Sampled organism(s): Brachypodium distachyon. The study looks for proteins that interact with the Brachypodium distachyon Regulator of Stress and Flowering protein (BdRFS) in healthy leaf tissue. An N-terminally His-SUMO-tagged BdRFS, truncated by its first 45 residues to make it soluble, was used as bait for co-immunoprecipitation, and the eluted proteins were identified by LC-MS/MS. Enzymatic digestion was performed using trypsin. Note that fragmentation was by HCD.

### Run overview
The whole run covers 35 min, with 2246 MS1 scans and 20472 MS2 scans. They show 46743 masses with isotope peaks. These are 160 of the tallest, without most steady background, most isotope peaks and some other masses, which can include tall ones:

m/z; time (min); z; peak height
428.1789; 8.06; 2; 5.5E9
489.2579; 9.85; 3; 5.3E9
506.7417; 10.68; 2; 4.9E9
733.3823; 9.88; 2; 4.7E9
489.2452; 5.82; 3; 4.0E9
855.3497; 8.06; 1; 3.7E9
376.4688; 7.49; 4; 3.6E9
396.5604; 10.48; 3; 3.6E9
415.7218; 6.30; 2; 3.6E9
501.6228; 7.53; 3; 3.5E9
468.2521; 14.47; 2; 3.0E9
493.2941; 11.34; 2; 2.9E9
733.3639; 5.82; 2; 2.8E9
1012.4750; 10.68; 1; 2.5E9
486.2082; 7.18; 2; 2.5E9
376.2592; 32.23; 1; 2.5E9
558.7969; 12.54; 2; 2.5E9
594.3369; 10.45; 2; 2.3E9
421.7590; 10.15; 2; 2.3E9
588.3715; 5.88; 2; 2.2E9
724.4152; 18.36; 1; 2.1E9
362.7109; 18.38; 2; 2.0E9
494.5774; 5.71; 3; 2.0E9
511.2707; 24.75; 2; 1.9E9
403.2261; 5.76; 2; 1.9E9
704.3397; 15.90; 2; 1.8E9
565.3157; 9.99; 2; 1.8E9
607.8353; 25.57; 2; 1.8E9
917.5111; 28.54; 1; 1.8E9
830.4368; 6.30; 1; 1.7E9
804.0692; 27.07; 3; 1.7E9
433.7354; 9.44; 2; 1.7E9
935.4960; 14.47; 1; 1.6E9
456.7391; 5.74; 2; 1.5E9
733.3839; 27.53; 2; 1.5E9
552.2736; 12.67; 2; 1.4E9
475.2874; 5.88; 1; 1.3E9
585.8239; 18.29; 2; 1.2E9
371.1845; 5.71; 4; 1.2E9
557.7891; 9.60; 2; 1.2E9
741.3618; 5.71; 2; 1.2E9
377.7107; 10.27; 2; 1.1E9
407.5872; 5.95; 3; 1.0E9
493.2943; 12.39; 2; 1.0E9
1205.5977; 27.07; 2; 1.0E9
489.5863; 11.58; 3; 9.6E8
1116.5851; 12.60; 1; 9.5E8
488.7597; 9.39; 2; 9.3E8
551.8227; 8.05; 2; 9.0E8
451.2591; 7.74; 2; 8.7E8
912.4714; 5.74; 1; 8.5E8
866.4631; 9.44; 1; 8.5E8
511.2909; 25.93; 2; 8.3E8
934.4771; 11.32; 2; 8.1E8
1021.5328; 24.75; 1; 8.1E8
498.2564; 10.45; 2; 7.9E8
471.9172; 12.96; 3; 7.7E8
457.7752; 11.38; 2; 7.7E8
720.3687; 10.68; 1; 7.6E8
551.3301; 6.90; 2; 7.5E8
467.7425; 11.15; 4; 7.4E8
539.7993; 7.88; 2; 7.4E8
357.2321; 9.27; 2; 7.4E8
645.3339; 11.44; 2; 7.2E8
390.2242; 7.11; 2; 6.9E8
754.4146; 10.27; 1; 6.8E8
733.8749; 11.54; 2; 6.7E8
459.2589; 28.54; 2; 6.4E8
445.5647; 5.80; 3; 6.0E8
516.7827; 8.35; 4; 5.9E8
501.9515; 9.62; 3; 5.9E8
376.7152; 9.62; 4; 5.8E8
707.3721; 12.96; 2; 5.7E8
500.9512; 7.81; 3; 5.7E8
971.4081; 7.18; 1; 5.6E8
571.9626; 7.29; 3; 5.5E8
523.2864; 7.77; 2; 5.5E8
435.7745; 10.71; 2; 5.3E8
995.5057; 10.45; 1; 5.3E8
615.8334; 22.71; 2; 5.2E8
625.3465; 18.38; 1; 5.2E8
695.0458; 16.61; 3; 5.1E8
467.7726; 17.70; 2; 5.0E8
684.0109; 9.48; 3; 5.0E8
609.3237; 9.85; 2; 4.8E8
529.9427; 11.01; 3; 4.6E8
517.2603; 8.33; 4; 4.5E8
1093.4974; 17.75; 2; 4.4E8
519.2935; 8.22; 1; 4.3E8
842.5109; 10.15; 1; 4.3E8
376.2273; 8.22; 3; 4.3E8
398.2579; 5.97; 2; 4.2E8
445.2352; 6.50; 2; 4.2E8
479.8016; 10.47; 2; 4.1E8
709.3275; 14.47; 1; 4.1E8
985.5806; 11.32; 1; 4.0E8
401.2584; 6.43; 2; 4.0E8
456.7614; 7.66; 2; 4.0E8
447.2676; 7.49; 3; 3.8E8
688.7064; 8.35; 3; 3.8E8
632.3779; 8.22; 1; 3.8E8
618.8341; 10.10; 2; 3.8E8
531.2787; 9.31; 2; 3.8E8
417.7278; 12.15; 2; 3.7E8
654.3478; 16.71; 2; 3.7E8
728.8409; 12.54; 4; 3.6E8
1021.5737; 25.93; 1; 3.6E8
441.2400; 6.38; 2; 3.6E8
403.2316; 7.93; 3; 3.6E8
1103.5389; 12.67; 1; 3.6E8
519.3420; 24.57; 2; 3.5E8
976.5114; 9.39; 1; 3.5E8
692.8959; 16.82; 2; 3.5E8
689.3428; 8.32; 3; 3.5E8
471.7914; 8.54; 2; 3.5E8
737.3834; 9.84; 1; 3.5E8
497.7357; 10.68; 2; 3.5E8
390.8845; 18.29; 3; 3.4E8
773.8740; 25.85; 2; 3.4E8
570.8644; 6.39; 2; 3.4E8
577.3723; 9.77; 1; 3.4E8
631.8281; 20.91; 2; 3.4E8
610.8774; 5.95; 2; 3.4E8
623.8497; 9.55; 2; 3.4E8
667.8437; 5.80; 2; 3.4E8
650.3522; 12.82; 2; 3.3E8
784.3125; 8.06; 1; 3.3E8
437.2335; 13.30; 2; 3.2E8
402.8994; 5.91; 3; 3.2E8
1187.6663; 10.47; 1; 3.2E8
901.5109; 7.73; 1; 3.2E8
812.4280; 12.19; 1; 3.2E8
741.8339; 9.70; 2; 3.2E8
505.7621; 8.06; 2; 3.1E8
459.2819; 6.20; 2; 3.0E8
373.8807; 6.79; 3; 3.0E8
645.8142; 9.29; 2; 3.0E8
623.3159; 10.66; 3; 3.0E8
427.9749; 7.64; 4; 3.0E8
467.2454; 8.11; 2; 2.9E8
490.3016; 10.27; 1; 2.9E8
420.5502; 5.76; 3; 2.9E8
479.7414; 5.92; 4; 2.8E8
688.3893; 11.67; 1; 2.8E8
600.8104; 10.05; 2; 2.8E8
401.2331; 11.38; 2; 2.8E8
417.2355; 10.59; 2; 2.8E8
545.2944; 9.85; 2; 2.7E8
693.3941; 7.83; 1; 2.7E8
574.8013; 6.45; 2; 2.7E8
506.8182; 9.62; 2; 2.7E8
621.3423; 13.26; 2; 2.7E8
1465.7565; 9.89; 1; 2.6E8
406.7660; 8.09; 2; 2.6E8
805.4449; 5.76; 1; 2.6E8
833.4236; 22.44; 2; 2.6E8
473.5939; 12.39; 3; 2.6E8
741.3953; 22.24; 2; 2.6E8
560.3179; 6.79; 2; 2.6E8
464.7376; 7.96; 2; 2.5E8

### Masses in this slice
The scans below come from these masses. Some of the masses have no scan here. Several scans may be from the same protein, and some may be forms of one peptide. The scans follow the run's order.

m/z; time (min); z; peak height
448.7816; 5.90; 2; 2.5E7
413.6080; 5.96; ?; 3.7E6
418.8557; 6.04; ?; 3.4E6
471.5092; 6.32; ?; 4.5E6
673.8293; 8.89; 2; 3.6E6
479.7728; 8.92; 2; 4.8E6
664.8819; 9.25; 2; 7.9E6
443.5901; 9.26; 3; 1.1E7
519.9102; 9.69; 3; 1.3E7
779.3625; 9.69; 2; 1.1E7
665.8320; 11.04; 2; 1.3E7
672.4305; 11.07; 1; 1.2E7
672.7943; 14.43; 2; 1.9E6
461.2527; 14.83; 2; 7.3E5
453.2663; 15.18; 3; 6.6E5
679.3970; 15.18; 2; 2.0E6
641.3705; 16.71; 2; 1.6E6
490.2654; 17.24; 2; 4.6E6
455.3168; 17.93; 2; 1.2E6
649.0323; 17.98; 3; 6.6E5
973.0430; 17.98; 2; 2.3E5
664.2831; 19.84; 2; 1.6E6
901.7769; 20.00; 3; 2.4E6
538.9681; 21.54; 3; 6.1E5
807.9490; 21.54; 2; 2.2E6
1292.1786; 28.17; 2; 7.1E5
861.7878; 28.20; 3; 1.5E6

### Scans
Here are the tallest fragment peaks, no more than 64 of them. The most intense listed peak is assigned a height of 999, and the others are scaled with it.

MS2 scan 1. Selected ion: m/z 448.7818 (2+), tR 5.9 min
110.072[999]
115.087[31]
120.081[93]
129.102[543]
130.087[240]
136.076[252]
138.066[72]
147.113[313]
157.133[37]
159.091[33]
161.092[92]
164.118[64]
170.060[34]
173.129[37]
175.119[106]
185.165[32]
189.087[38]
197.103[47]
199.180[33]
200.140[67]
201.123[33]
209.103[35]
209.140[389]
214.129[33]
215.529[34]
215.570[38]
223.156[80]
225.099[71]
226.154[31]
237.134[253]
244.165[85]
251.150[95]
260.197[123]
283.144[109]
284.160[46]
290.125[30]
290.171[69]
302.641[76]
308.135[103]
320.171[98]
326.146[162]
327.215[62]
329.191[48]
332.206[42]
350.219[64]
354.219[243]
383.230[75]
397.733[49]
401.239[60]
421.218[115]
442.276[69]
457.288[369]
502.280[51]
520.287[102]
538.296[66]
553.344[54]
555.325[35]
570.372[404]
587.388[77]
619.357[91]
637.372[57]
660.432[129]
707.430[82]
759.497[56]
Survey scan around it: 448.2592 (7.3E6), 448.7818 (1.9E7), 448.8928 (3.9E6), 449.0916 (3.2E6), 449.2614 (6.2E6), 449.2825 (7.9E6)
Peak annotations:
147.113	y1+ +K
260.197	y2+ +I
660.432	y6+
759.497	y7+ +V
237.134	b2+ +HV
350.219	b3+ +I
538.296	b5+ +ST
637.372	b6+ +V
129.102	y1-H2O+
130.087	y1-NH3+
332.206	b3-H2O+
520.287	b5-H2O+
619.357	b6-H2O+
209.140	a2+
401.239	int. VIST
110.072	immonium H
Likeliest peptide: HVISTVIK
Reliability: almost certain
Source protein: assimilatory sulfite reductase (ferredoxin) (LOC100821707, A0A2K2D9J6)

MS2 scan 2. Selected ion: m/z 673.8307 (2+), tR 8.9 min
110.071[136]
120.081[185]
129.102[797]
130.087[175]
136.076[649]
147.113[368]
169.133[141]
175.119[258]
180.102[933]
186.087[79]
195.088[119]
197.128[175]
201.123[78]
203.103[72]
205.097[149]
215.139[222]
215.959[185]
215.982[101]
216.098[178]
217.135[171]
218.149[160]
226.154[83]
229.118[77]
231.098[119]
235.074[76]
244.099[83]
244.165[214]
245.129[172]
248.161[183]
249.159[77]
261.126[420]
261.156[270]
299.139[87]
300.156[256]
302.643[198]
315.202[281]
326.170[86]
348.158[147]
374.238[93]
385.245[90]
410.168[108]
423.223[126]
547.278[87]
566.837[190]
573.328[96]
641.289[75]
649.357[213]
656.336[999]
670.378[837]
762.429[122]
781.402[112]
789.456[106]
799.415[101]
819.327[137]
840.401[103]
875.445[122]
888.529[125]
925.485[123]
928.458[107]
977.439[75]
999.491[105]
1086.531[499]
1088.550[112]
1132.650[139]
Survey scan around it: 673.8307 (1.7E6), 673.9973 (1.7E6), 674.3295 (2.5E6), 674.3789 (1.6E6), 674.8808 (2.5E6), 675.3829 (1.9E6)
Peak annotations:
147.113	y1+ +K
248.161	y2+ +T
573.328	y5+ +PEV
670.378	y6+ +P
799.415	y7+ +E
928.458	y8+ +E
999.491	y9+ +A
1086.531	y10+ +S
261.126	b2+ +IM(ox)
348.158	b3+ +S
129.102	y1-H2O+
130.087	y1-NH3+
781.402	y7-H2O+
197.128	b2-CH4SO+
326.170	int. PEV
423.223	int. PPEV
Likeliest peptide: IM(ox)SAEEPPEVTK
Reliability: almost certain
Source protein: assimilatory sulfite reductase (ferredoxin) (LOC100821707, A0A2K2D9J6)

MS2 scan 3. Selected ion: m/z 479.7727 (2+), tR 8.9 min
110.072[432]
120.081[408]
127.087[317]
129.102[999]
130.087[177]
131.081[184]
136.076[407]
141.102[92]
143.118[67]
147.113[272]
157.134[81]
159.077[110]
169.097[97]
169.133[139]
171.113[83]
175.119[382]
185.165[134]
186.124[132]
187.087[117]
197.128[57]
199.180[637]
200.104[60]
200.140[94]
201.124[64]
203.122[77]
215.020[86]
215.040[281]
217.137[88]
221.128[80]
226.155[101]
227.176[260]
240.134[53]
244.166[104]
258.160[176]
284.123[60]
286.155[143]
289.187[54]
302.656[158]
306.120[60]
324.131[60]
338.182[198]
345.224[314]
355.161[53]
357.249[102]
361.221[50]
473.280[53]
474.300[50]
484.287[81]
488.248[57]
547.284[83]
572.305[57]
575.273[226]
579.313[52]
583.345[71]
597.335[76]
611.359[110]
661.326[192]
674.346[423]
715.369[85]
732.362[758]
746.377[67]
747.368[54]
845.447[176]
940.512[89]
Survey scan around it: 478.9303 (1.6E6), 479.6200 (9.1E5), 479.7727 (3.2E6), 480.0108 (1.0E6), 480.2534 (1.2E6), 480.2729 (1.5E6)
Peak annotations:
175.119	y1+ +R
345.224	y3+ +GL
547.284	y5+ +SD
661.326	y6+ +N
732.362	y7+ +A
845.447	y8+ +L
227.176	b2+ +IL
199.180	a2+
Likeliest peptide: ILANSDGLR
Reliability: almost certain
Source protein: CTLH domain-containing protein (LOC100834097, I1HE01)

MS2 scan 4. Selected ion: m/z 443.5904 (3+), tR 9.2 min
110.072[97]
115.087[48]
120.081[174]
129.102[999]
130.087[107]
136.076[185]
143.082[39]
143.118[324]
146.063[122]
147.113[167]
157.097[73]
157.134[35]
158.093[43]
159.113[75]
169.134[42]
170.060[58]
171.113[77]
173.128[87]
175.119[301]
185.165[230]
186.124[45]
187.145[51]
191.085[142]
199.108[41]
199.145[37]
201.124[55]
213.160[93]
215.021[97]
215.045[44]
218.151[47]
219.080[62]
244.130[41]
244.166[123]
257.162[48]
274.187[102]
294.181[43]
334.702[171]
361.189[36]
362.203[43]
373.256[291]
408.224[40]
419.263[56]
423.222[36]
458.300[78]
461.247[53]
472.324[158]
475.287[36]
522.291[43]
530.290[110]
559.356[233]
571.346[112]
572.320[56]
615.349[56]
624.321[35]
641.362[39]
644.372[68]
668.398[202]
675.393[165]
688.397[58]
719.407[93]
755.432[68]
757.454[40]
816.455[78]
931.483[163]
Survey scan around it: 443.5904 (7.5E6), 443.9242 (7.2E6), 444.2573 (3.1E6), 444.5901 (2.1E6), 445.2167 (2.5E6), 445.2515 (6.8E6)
Peak annotations:
175.119	y1+ +R
274.187	y2+ +V
373.256	y3+ +V
472.324	y4+ +V
559.356	y5+ +S
688.397	y6+ +E
816.455	y7+ +Q
931.483	y8+ +D
530.290	y9++ +K
615.349	y11++ +GI
157.097	b2+ +VG
641.362	b6+
158.093	y1-NH3+
257.162	y2-NH3+
129.102	a2+
Likeliest peptide: VGIKDQESVVVR
Reliability: almost certain
Source protein: assimilatory sulfite reductase (ferredoxin) (LOC100821707, A0A2K2D9J6)

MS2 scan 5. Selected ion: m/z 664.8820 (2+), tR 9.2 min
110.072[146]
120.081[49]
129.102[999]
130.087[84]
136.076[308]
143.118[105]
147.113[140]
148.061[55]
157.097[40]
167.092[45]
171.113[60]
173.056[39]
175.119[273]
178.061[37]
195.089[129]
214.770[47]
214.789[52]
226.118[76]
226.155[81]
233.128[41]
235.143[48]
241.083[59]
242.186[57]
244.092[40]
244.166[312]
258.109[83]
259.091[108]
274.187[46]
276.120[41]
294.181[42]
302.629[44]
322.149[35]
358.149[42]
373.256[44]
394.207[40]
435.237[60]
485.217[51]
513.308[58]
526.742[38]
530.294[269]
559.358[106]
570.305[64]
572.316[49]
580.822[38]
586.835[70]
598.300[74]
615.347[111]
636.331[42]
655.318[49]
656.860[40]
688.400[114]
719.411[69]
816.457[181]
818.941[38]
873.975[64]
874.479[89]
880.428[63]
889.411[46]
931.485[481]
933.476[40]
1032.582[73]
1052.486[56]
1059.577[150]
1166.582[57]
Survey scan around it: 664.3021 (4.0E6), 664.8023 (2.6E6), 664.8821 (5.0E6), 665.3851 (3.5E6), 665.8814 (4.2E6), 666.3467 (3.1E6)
Same neutral mass as scan 4, in a different charge state and at about the same time. The peaks in common include that scan's y2+, y3+, y5+, y6+, y7+, y8+, y9++ and y11++.
Peak annotations:
175.119	y1+ +R
274.187	y2+ +V
373.256	y3+ +V
559.358	y5+ +SV
688.400	y6+ +E
816.457	y7+ +Q
931.485	y8+ +D
1059.577	y9+ +K
530.294	y9++
586.835	y10++ +I
615.347	y11++ +G
157.097	b2+ +VG
513.308	b5+ +IKD
129.102	a2+
242.186	a3+
143.118	int. GI-CO
171.113	int. GI
244.092	int. DQ
258.109	int. QE
Likeliest peptide: VGIKDQESVVVR
Reliability: almost certain
Source protein: assimilatory sulfite reductase (ferredoxin) (LOC100821707, A0A2K2D9J6)

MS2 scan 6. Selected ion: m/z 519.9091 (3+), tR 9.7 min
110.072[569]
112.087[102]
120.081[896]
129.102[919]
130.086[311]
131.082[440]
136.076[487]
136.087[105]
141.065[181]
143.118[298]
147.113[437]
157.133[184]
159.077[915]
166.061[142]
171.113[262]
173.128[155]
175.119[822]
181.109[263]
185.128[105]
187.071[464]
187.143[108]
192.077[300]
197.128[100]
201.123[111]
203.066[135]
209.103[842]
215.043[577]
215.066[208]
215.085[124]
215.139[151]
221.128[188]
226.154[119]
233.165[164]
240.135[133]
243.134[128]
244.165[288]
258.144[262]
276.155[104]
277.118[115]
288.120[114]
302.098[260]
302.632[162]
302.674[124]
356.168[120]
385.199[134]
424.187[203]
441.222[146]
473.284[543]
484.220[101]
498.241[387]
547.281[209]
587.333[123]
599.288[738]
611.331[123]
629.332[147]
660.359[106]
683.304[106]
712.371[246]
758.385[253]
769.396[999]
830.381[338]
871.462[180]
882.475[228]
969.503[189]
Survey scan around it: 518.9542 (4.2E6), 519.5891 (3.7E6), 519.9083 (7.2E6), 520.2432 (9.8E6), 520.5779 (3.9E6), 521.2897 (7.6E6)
Peak annotations:
175.119	y1+ +R
441.222	y3+ +HE
498.241	y4+ +G
599.288	y5+ +T
712.371	y6+ +L
769.396	y7+ +G
385.199	y7++
882.475	y8+ +L
969.503	y9+ +S
159.077	b2+ +TG
288.120	b3+ +E
424.187	y3-NH3+
141.065	b2-H2O+
683.304	b14-H2O++
131.082	a2+
240.135	int. SLG-H2O
258.144	int. SLG
302.098	int. GED
110.072	immonium H
112.087	immonium R-NH3
Likeliest peptide: TGEDADSLGLTGHER
Reliability: almost certain
Source protein: Aconitate hydratase (LOC100838918, A0A0Q3F6L1)

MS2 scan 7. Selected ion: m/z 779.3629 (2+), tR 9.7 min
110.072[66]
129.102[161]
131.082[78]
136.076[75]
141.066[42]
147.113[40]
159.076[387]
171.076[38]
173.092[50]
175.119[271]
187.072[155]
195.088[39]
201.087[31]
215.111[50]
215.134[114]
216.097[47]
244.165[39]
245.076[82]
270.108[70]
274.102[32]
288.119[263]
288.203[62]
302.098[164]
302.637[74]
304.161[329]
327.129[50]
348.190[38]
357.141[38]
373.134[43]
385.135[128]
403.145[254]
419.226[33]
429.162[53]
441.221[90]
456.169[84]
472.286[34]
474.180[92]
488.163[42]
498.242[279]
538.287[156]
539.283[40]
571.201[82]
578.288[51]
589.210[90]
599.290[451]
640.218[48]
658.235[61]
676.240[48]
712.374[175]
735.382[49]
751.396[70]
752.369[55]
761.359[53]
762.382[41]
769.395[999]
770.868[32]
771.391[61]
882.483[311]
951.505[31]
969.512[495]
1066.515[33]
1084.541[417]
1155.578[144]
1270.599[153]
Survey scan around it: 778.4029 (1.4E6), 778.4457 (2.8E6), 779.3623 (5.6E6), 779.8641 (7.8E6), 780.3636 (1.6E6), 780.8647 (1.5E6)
Same neutral mass as scan 6, at another charge and at about the same time. The peaks in common include that scan's y1+, y3+, y4+, y5+, y6+, y7+, y8+ and y9+.
Peak annotations:
175.119	y1+ +R
304.161	y2+ +E
441.221	y3+ +H
498.242	y4+ +G
599.290	y5+ +T
712.374	y6+ +L
769.395	y7+ +G
882.483	y8+ +L
969.512	y9+ +S
1084.541	y10+ +D
1155.578	y11+ +A
578.288	y11++
1270.599	y12+ +D
159.076	b2+ +TG
288.119	b3+ +E
403.145	b4+ +D
474.180	b5+ +A
589.210	b6+ +D
676.240	b7+ +S
752.369	y7-NH3+
951.505	y9-H2O+
141.066	b2-H2O+
270.108	b3-H2O+
385.135	b4-H2O+
456.169	b5-H2O+
571.201	b6-H2O+
658.235	b7-H2O+
131.082	a2+
187.072	int. GE
195.088	int. GH
245.076	int. ED
274.102	int. ADS
302.098	int. GED
373.134	int. GEDA
110.072	immonium H
Likeliest peptide: TGEDADSLGLTGHER
Reliability: almost certain
Source protein: Aconitate hydratase (LOC100838918, A0A0Q3F6L1)

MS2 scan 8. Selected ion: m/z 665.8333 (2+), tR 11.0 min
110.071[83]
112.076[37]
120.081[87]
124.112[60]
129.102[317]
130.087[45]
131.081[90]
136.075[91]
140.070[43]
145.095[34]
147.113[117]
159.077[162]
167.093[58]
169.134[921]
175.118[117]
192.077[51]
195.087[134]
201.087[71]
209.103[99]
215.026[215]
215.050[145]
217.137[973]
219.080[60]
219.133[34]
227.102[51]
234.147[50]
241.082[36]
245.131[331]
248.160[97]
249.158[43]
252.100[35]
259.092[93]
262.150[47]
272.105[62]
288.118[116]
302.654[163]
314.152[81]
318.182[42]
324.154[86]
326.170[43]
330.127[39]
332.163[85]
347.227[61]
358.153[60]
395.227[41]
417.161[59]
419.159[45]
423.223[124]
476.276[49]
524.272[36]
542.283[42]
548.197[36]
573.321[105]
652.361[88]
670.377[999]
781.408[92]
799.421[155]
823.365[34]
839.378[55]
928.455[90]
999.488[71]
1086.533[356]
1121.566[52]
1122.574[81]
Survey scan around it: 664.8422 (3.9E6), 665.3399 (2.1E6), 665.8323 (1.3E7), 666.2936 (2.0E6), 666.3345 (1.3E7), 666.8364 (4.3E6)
Compared with scan 2, the neutral mass is about 15.99 Da lighter. The peaks in common include scan 2's y1+, y2+, y5+, y6+, y7+, y8+, y9+ and y10+. Shifted by that mass: that scan's b2+ to 245.131, b3+ to 332.163.
Peak annotations:
147.113	y1+ +K
248.160	y2+ +T
347.227	y3+ +V
476.276	y4+ +E
573.321	y5+ +P
670.377	y6+ +P
799.421	y7+ +E
928.455	y8+ +E
999.488	y9+ +A
1086.533	y10+ +S
245.131	b2+ +IM
332.163	b3+ +S
129.102	y1-H2O+
130.087	y1-NH3+
652.361	y6-H2O+
781.408	y7-H2O+
314.152	b3-H2O+
217.137	a2+
131.081	int. SA-CO
159.077	int. SA
201.087	int. AE
219.080	int. MS
227.102	int. EP
241.082	int. EE-H2O
259.092	int. EE
288.118	int. SAE
324.154	int. EPP
326.170	int. PEV
330.127	int. AEE
417.161	int. SAEE
419.159	int. MSAE
423.223	int. PPEV
524.272	int. PPEVT
Likeliest peptide: IMSAEEPPEVTK
Reliability: almost certain
Source protein: assimilatory sulfite reductase (ferredoxin) (LOC100821707, A0A2K2D9J6)

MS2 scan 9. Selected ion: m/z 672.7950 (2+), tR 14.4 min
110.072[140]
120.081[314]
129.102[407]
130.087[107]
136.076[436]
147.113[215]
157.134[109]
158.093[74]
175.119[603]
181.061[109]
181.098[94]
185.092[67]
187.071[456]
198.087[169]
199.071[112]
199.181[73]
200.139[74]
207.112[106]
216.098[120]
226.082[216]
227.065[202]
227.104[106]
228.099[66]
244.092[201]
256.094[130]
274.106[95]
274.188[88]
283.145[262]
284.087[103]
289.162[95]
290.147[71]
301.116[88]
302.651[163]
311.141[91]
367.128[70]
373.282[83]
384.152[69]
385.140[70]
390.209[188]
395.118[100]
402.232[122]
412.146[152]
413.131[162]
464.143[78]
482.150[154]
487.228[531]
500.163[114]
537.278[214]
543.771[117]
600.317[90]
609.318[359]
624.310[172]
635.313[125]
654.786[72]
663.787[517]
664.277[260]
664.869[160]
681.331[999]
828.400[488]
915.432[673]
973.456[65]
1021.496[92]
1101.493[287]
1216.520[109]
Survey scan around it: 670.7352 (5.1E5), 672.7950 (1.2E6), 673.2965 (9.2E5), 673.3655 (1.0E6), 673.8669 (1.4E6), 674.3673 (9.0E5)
Peak annotations:
175.119	y1+ +R
289.162	y2+ +N
390.209	y3+ +T
537.278	y4+ +F
624.310	y5+ +S
681.331	y6+ +G
828.400	y7+ +F
915.432	y8+ +S
1101.493	y10+ +GE
1216.520	y11+ +D
244.092	b2+ +QD
301.116	b3+ +G
158.093	y1-NH3+
226.082	b2-H2O+
227.065	b2-NH3+
284.087	b3-NH3+
412.146	b4-H2O+
413.131	b4-NH3+
500.163	b5-NH3+
216.098	a2+
663.787	prec-H2O++
664.277	prec-NH3++
187.071	int. GE
256.094	int. GES-H2O
274.106	int. GES
120.081	immonium F
Likeliest peptide: QDGESFGSFTNR
Reliability: almost certain
Source protein: assimilatory sulfite reductase (ferredoxin) (LOC100821707, A0A2K2D9J6)

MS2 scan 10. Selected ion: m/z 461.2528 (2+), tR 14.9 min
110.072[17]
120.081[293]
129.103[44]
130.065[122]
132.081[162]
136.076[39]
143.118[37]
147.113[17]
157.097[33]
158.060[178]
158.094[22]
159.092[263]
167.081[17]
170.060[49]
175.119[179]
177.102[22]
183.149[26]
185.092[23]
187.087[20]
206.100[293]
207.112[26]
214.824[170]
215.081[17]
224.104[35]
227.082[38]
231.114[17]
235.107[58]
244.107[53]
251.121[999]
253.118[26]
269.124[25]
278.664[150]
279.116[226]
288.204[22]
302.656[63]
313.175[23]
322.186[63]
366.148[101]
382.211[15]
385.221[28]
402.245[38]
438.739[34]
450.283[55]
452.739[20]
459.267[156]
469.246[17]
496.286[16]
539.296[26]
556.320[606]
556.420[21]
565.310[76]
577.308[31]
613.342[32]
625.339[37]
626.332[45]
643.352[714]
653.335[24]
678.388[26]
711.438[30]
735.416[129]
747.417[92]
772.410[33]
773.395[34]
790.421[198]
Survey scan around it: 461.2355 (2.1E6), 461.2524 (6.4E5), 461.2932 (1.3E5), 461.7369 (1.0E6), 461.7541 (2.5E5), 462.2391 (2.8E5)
Peak annotations:
175.119	y1+ +R
322.186	y2+ +F
450.283	y3+ +K
565.310	y4+ +D
678.388	y5+ +I
735.416	y6+ +G
244.107	b2+ +WG
158.094	y1-NH3+
452.739	prec-NH3++
120.081	immonium F
159.092	immonium W
Likeliest peptide: WGIDKFR
Reliability: almost certain
Source protein: assimilatory sulfite reductase (ferredoxin) (LOC100821707, A0A2K2D9J6)
Further peaks fit a co-eluting peptide: MFSPGNLR [z=2] - b2+ 279.116, y2+ 288.204, b3+ 366.148, y3+ 402.245, y4+ 459.267, y5+ 556.320, y6+ 643.352, y7+ 790.421

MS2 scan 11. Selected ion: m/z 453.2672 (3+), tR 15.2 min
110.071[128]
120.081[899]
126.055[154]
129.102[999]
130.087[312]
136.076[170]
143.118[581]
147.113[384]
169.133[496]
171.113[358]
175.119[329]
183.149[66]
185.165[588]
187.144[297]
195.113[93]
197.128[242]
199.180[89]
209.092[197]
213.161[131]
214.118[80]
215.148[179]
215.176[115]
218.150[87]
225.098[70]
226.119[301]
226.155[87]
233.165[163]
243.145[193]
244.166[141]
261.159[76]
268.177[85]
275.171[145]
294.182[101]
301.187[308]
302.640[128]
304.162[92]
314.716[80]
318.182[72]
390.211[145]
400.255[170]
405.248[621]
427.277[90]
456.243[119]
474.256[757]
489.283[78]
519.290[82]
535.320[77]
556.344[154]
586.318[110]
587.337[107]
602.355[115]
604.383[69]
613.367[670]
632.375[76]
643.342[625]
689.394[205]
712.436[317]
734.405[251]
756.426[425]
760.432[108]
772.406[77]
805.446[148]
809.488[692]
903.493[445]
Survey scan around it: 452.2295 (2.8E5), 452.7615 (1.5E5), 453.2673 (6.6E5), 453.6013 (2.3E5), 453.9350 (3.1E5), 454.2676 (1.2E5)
Peak annotations:
147.113	y1+ +K
244.166	y2+ +P
301.187	y3+ +G
400.255	y4+ +V
586.318	y6+ +GE
643.342	y7+ +G
756.426	y8+ +L
903.493	y9+ +F
213.161	b2+ +IV
129.102	y1-H2O+
130.087	y1-NH3+
226.155	y2-H2O+
185.165	a2+
318.182	int. FLG
390.211	int. NKF
489.283	int. VNKF
120.081	immonium F
Likeliest peptide: IVNKFLGGEVGPK
Reliability: almost certain
Source protein: Aconitate hydratase (LOC100838918, A0A0Q3F6L1)

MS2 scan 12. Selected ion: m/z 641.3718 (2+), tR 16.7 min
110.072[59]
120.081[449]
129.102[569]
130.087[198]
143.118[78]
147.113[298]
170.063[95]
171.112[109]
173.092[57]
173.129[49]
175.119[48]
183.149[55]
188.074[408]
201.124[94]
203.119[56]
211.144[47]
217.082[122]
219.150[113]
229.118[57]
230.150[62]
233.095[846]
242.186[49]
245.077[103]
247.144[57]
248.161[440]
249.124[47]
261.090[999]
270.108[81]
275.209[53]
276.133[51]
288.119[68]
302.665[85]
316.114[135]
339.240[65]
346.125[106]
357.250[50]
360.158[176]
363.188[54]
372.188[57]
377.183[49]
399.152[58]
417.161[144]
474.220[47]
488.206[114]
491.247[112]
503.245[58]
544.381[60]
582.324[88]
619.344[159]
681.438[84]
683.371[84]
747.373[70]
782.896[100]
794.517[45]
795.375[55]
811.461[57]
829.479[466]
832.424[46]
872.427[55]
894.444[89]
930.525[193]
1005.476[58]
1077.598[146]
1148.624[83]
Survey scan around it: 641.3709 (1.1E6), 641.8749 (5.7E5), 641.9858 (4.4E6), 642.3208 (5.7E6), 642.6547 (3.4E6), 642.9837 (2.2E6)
Peak annotations:
147.113	y1+ +K
275.209	y2+ +K
544.381	y5+ +GVL
681.438	y6+ +H
794.517	y7+ +L
360.158	b3+ +(pyro)-QTF
488.206	b4+ +Q
795.375	b7+ +LHG
894.444	b8+ +V
129.102	y1-H2O+
130.087	y1-NH3+
110.072	immonium H
120.081	immonium F
Likeliest peptide: (pyro)-QTFQLHGVLKK
Reliability: almost certain
Source protein: assimilatory sulfite reductase (ferredoxin) (LOC100821707, A0A2K2D9J6)
Further peaks fit a co-eluting peptide: MEVATDEAFTPIKQDTK [z=3] - y2+ 248.161, b2+ 261.090, y3+ 363.188, y4+ 491.247, y7+ 829.479, y8+ 930.525, y9+ 1077.598, y10+ 1148.624

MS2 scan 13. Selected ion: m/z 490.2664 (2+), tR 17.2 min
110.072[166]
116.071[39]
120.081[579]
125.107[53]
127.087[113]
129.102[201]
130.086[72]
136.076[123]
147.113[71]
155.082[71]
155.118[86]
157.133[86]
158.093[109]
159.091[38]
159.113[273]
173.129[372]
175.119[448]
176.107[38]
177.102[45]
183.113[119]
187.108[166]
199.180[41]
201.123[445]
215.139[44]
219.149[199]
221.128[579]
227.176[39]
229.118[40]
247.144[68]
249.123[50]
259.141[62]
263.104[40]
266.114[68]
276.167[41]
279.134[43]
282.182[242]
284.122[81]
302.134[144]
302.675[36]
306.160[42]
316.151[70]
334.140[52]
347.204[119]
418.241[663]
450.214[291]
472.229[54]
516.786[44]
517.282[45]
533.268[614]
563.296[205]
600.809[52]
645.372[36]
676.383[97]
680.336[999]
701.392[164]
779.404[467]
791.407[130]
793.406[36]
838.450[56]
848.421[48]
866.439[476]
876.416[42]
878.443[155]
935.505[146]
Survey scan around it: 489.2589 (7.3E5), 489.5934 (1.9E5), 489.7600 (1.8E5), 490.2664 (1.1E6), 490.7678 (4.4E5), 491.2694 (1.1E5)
Peak annotations:
175.119	y1+ +R
276.167	y2+ +T
347.204	y3+ +A
418.241	y4+ +A
533.268	y5+ +D
680.336	y6+ +F
779.404	y7+ +V
866.439	y8+ +S
201.123	b2+ +LS
158.093	y1-NH3+
259.141	y2-NH3+
848.421	y8-H2O+
183.113	b2-H2O+
282.182	b3-H2O+
173.129	a2+
219.149	int. VF-CO
247.144	int. VF
263.104	int. FD
334.140	int. FDA
120.081	immonium F
Likeliest peptide: LSVFDAATR
Reliability: almost certain
Source protein: Aconitate hydratase (LOC100838918, A0A0Q3F6L1)
Further peaks fit a co-eluting peptide: VSDLLGSMR [z=2] - b2+ 187.108, b3+ 302.134, y2+ 306.160, y4+ 450.214, y5+ 563.296, y6+ 676.383, y7+ 791.407, y8+ 878.443

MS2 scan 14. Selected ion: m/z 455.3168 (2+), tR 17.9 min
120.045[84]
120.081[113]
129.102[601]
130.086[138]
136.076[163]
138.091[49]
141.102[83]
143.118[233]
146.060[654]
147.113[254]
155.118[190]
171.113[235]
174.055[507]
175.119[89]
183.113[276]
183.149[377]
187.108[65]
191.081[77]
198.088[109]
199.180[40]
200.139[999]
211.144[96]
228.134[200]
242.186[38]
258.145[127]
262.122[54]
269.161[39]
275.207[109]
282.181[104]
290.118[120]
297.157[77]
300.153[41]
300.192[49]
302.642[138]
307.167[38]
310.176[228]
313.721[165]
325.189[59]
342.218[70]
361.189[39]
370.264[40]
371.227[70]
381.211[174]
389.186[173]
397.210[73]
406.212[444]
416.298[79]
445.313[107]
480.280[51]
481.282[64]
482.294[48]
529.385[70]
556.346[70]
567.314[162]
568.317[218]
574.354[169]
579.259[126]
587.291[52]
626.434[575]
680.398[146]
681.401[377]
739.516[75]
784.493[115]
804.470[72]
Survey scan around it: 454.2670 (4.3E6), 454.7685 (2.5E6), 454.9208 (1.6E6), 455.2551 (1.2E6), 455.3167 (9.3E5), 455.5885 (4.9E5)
Peak annotations:
175.119	y1+ +R
416.298	y3+ +LK
529.385	y4+ +I
626.434	y5+ +P
313.721	y5++
739.516	y6+ +L
370.264	y6++
171.113	b2+ +GI
143.118	a2+
Likeliest peptide: GILPILKR
Reliability: highly likely
Source protein: assimilatory sulfite reductase (ferredoxin) (LOC100821707, A0A2K2D9J6)

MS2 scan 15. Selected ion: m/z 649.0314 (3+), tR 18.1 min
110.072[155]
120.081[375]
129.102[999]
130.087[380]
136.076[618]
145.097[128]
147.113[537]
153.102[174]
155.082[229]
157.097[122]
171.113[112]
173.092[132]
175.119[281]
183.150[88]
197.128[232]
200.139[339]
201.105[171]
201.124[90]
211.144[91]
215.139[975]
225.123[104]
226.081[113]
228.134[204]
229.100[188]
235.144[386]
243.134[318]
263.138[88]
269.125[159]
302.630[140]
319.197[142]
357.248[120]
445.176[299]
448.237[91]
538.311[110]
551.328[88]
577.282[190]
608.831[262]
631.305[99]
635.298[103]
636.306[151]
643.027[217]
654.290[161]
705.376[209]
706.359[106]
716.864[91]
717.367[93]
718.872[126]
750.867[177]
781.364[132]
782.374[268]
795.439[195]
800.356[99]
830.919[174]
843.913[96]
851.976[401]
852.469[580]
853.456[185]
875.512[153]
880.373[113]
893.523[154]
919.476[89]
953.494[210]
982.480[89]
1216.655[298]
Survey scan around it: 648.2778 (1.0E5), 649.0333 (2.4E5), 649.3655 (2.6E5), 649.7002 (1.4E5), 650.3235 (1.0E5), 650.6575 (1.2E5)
Peak annotations:
147.113	y1+ +K
319.197	y3+ +TA
448.237	y4+ +E
577.282	y5+ +E
705.376	y6+ +K
953.494	y8+ +TF
795.439	y14++
851.976	y15++ +L
243.134	b2+ +EL
893.523	b8+
129.102	y1-H2O+
130.087	y1-NH3+
200.139	y2-H2O+
201.124	y2-NH3+
225.123	b2-H2O+
551.328	b5-H2O+
875.512	b8-H2O+
538.311	b10-H2O++
215.139	a2+
643.027	prec-H2O+++
120.081	immonium F
Likeliest peptide: ELLGRPINVTFKEETAK
Reliability: almost certain
Source protein: RRM domain-containing protein (LOC100839716, A0A0Q3FGE0)

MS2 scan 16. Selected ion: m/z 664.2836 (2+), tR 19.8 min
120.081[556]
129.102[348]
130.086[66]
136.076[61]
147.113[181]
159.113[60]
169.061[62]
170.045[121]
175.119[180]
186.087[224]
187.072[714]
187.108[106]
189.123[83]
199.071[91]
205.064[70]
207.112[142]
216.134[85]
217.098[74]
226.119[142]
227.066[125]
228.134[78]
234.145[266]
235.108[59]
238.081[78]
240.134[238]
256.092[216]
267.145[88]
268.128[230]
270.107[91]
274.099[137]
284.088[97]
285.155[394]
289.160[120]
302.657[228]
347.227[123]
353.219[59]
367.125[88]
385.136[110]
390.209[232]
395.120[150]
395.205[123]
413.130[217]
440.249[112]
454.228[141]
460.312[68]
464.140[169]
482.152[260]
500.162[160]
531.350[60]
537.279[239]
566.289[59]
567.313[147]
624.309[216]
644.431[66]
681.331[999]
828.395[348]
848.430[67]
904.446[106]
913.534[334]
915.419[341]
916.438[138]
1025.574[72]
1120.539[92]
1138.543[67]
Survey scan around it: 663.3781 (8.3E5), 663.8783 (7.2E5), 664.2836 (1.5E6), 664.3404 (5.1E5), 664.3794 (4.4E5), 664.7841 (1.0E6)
Against scan 9, this peptide measures about 17.02 Da lighter. The peaks in common include that scan's y1+, y2+, y3+, y4+, y5+, y6+ and y7+. Moved by the same mass: that scan's b2+ to 227.066, b3+ to 284.088.
Peak annotations:
175.119	y1+ +R
289.160	y2+ +N
390.209	y3+ +T
537.279	y4+ +F
624.309	y5+ +S
681.331	y6+ +G
828.395	y7+ +F
227.066	b2+ +(pyro)-QD
284.088	b3+ +G
413.130	b4+ +E
500.162	b5+ +S
395.120	b4-H2O+
482.152	b5-H2O+
199.071	a2+
256.092	a3+
385.136	a4+
169.061	int. GE-H2O
187.072	int. GE
207.112	int. SF-CO
217.098	int. SF-H2O
235.108	int. SF
120.081	immonium F
Likeliest peptide: (pyro)-QDGESFGSFTNR
Reliability: almost certain
Source protein: assimilatory sulfite reductase (ferredoxin) (LOC100821707, A0A2K2D9J6)
Further peaks fit a co-eluting peptide: QGVQPGDLAIISK [z=2] - y1+ 147.113, b2+ 186.087, y2+ 234.145, b3+ 285.155, y3+ 347.227, y4+ 460.312, y5+ 531.350, y6+ 644.431, y9+ 913.534

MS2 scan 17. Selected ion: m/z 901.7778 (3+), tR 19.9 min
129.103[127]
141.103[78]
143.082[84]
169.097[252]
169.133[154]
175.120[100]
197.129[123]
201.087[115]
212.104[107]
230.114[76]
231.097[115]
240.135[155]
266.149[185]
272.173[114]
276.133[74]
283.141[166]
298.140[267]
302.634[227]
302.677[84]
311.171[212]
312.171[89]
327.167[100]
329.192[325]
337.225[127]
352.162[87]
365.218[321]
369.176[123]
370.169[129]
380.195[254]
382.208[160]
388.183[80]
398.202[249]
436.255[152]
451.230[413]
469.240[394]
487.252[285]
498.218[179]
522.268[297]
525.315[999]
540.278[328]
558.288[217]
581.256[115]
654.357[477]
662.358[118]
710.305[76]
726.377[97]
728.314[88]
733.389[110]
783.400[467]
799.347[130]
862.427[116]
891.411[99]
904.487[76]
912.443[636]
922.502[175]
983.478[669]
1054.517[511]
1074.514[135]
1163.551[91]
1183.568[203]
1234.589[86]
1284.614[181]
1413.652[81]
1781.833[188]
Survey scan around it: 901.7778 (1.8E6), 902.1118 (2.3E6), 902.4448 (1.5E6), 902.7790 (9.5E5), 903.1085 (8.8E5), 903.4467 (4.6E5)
Peak annotations:
175.120	y1+ +R
272.173	y2+ +P
329.192	y3+ +G
525.315	y5+ +PV
654.357	y6+ +E
783.400	y7+ +E
912.443	y8+ +E
983.478	y9+ +A
1054.517	y10+ +A
1183.568	y11+ +E
1284.614	y12+ +T
1413.652	y13+ +E
1781.833	y17+
891.411	y17++
143.082	b2+ +AA
230.114	b3+ +S
388.183	b5+ +AS
487.252	b6+ +V
558.288	b7+ +A
726.377	b9+ +PA
922.502	b11+ +PV
312.171	y3-NH3+
212.104	b3-H2O+
283.141	b4-H2O+
370.169	b5-H2O+
469.240	b6-H2O+
540.278	b7-H2O+
904.487	b11-H2O+
141.103	int. AP-CO
169.097	int. AP
169.133	int. PV-CO
197.129	int. PV
201.087	int. AE
231.097	int. ET
240.135	int. APA
266.149	int. PAP
298.140	int. PAE
365.218	int. PAPV
369.176	int. PAEA
498.218	int. PAEAE
Likeliest peptide: AASASVAPAPVPAEAETEAAEEEPVGPR
Reliability: almost certain
Source protein: RRM domain-containing protein (LOC100839716, A0A0Q3FGE0)

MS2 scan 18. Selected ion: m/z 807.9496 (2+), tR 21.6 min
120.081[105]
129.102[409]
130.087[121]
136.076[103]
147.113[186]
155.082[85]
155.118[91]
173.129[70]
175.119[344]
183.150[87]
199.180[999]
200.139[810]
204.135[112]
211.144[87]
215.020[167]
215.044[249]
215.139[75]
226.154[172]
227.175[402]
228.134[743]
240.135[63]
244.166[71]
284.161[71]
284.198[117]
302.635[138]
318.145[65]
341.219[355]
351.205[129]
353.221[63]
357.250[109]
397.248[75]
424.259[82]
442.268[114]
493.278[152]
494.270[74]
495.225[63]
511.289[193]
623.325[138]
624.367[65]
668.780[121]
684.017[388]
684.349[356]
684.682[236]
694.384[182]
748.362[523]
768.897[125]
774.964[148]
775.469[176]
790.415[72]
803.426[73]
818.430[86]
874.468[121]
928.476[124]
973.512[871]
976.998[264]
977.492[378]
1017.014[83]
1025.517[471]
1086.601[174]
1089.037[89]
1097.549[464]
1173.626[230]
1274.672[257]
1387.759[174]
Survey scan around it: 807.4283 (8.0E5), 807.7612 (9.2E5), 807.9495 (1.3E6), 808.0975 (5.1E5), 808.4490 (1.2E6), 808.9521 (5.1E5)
Peak annotations:
147.113	y1+ +K
204.135	y2+ +G
351.205	y3+ +F
748.362	y8+
973.512	y10+ +PK
1086.601	y11+ +L
1173.626	y12+ +S
1274.672	y13+ +T
1387.759	y14+ +L
694.384	y14++
228.134	b2+ +NI
341.219	b3+ +L
442.268	b4+ +T
129.102	y1-H2O+
130.087	y1-NH3+
424.259	b4-H2O+
511.289	b5-H2O+
624.367	b6-H2O+
200.139	a2+
494.270	int. PKPGGG
120.081	immonium F
Likeliest peptide: NILTSLPKPGGGEFGK
Reliability: almost certain
Source protein: Aconitate hydratase (LOC100838918, A0A0Q3F6L1)

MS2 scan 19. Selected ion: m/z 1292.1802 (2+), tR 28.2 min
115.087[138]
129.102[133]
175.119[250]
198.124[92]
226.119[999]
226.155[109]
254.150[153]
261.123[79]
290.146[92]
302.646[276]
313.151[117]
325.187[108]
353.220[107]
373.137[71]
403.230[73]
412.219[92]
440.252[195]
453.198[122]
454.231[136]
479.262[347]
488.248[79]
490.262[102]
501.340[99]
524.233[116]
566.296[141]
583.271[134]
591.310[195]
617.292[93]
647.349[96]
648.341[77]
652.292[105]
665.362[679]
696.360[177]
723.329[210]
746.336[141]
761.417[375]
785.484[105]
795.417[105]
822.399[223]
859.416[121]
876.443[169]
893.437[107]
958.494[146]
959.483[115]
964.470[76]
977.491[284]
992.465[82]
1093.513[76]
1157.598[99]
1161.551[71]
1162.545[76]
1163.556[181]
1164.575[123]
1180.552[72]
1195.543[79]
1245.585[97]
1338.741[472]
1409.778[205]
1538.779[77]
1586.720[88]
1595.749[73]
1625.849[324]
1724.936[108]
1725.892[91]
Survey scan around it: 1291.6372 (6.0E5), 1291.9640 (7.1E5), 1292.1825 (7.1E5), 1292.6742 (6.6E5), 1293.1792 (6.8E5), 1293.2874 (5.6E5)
Peak annotations:
501.340	y4+
785.484	y7+ +NAV
1338.741	y12+
1409.778	y13+ +A
1625.849	y15+ +SE
1724.936	y16+ +V
261.123	b2+ +YP
488.248	b4+ +LN
617.292	b5+ +E
746.336	b6+ +E
859.416	b7+ +L
958.494	b8+ +V
1245.585	b11+ +SEA
129.102	y1-H2O+
325.187	int. PLN
373.137	int. NEE
454.231	int. PLNE
583.271	int. PLNEE
696.360	int. PLNEEL
Likeliest peptide: YPLNEELVSEAPNINDNAVQLIK
Reliability: highly likely
Source protein: assimilatory sulfite reductase (ferredoxin) (LOC100821707, A0A2K2D9J6)

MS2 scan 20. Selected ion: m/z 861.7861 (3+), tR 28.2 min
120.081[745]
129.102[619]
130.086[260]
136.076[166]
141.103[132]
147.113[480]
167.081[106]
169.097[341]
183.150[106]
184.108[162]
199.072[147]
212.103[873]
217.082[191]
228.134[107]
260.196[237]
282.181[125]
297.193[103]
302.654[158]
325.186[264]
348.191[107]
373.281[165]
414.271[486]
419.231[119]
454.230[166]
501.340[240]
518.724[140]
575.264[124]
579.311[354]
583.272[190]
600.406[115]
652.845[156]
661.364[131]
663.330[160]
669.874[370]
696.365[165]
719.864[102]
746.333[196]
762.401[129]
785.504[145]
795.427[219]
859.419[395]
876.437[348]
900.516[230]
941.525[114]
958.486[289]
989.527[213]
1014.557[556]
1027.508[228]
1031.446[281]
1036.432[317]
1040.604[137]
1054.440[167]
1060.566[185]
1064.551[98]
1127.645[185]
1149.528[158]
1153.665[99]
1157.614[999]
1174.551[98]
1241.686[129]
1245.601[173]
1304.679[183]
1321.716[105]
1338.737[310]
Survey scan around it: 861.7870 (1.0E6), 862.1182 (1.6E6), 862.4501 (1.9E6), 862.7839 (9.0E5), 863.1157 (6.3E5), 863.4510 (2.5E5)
The same neutral mass as scan 19, at another charge and at about the same time. Recurring here: that scan's b6+, b7+, b8+, b11+, y4+ and y12+.
Peak annotations:
147.113	y1+ +K
260.196	y2+ +I
373.281	y3+ +L
501.340	y4+ +Q
600.406	y5+ +V
900.516	y8+ +DNA
1014.557	y9+ +N
1127.645	y10+ +I
1241.686	y11+ +N
1338.737	y12+ +P
669.874	y12++
746.333	b6+
859.419	b7+ +L
958.486	b8+ +V
1245.601	b11+ +SEA
129.102	y1-H2O+
130.086	y1-NH3+
1321.716	y12-NH3+
661.364	y12-NH3++
1027.508	b9-H2O+
325.186	int. PLN
454.230	int. PLNE
583.272	int. PLNEE
136.076	immonium Y
Likeliest peptide: YPLNEELVSEAPNINDNAVQLIK
Reliability: almost certain
Source protein: assimilatory sulfite reductase (ferredoxin) (LOC100821707, A0A2K2D9J6)

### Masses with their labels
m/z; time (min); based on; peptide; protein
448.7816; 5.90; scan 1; HVISTVIK; assimilatory sulfite reductase (ferredoxin) (A0A2K2D9J6)
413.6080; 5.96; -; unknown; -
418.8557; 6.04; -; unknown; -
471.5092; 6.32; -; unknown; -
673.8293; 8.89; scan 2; IM(ox)SAEEPPEVTK; assimilatory sulfite reductase (ferredoxin) (A0A2K2D9J6)
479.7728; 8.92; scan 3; ILANSDGLR; CTLH domain-containing protein (I1HE01)
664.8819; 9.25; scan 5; VGIKDQESVVVR; assimilatory sulfite reductase (ferredoxin) (A0A2K2D9J6)
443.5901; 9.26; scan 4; VGIKDQESVVVR; assimilatory sulfite reductase (ferredoxin) (A0A2K2D9J6)
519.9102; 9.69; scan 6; TGEDADSLGLTGHER; Aconitate hydratase (A0A0Q3F6L1)
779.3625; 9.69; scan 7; TGEDADSLGLTGHER; Aconitate hydratase (A0A0Q3F6L1)
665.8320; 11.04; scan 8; IMSAEEPPEVTK; assimilatory sulfite reductase (ferredoxin) (A0A2K2D9J6)
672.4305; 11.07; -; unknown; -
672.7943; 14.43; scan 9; QDGESFGSFTNR; assimilatory sulfite reductase (ferredoxin) (A0A2K2D9J6)
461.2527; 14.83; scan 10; WGIDKFR; assimilatory sulfite reductase (ferredoxin) (A0A2K2D9J6)
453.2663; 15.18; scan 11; IVNKFLGGEVGPK; Aconitate hydratase (A0A0Q3F6L1)
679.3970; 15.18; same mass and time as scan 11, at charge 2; IVNKFLGGEVGPK; Aconitate hydratase (A0A0Q3F6L1)
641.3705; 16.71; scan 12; (pyro)-QTFQLHGVLKK; assimilatory sulfite reductase (ferredoxin) (A0A2K2D9J6)
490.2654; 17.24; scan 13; LSVFDAATR; Aconitate hydratase (A0A0Q3F6L1)
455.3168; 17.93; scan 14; GILPILKR; assimilatory sulfite reductase (ferredoxin) (A0A2K2D9J6)
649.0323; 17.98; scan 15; ELLGRPINVTFKEETAK; RRM domain-containing protein (A0A0Q3FGE0)
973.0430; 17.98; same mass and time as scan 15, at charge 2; ELLGRPINVTFKEETAK; RRM domain-containing protein (A0A0Q3FGE0)
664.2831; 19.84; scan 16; (pyro)-QDGESFGSFTNR; assimilatory sulfite reductase (ferredoxin) (A0A2K2D9J6)
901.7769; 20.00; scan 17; AASASVAPAPVPAEAETEAAEEEPVGPR; RRM domain-containing protein (A0A0Q3FGE0)
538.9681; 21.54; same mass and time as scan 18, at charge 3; NILTSLPKPGGGEFGK; Aconitate hydratase (A0A0Q3F6L1)
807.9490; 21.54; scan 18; NILTSLPKPGGGEFGK; Aconitate hydratase (A0A0Q3F6L1)
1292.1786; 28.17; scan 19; YPLNEELVSEAPNINDNAVQLIK; assimilatory sulfite reductase (ferredoxin) (A0A2K2D9J6)
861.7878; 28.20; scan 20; YPLNEELVSEAPNINDNAVQLIK; assimilatory sulfite reductase (ferredoxin) (A0A2K2D9J6)

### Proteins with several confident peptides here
- Scans 1, 2, 4, 5, 8, 9, 10, 12, 14, 16, 19 and 20: 8 peptides of assimilatory sulfite reductase (ferredoxin) (LOC100821707, A0A2K2D9J6). These scans cover residues 159-181, 238-248, 252-259, 318-329, 456-462, 590-597, 605-616 and 684-695 of its 715 residues.
- Scans 6, 7, 11, 13 and 18: 4 peptides of Aconitate hydratase (LOC100838918, A0A0Q3F6L1). These scans cover residues 96-111, 820-832, 842-850 and 912-926 of its 987 residues.
- Scans 15 and 17: 2 peptides of RRM domain-containing protein (LOC100839716, A0A0Q3FGE0). These scans cover residues 58-85 and 245-261 of its 283 residues.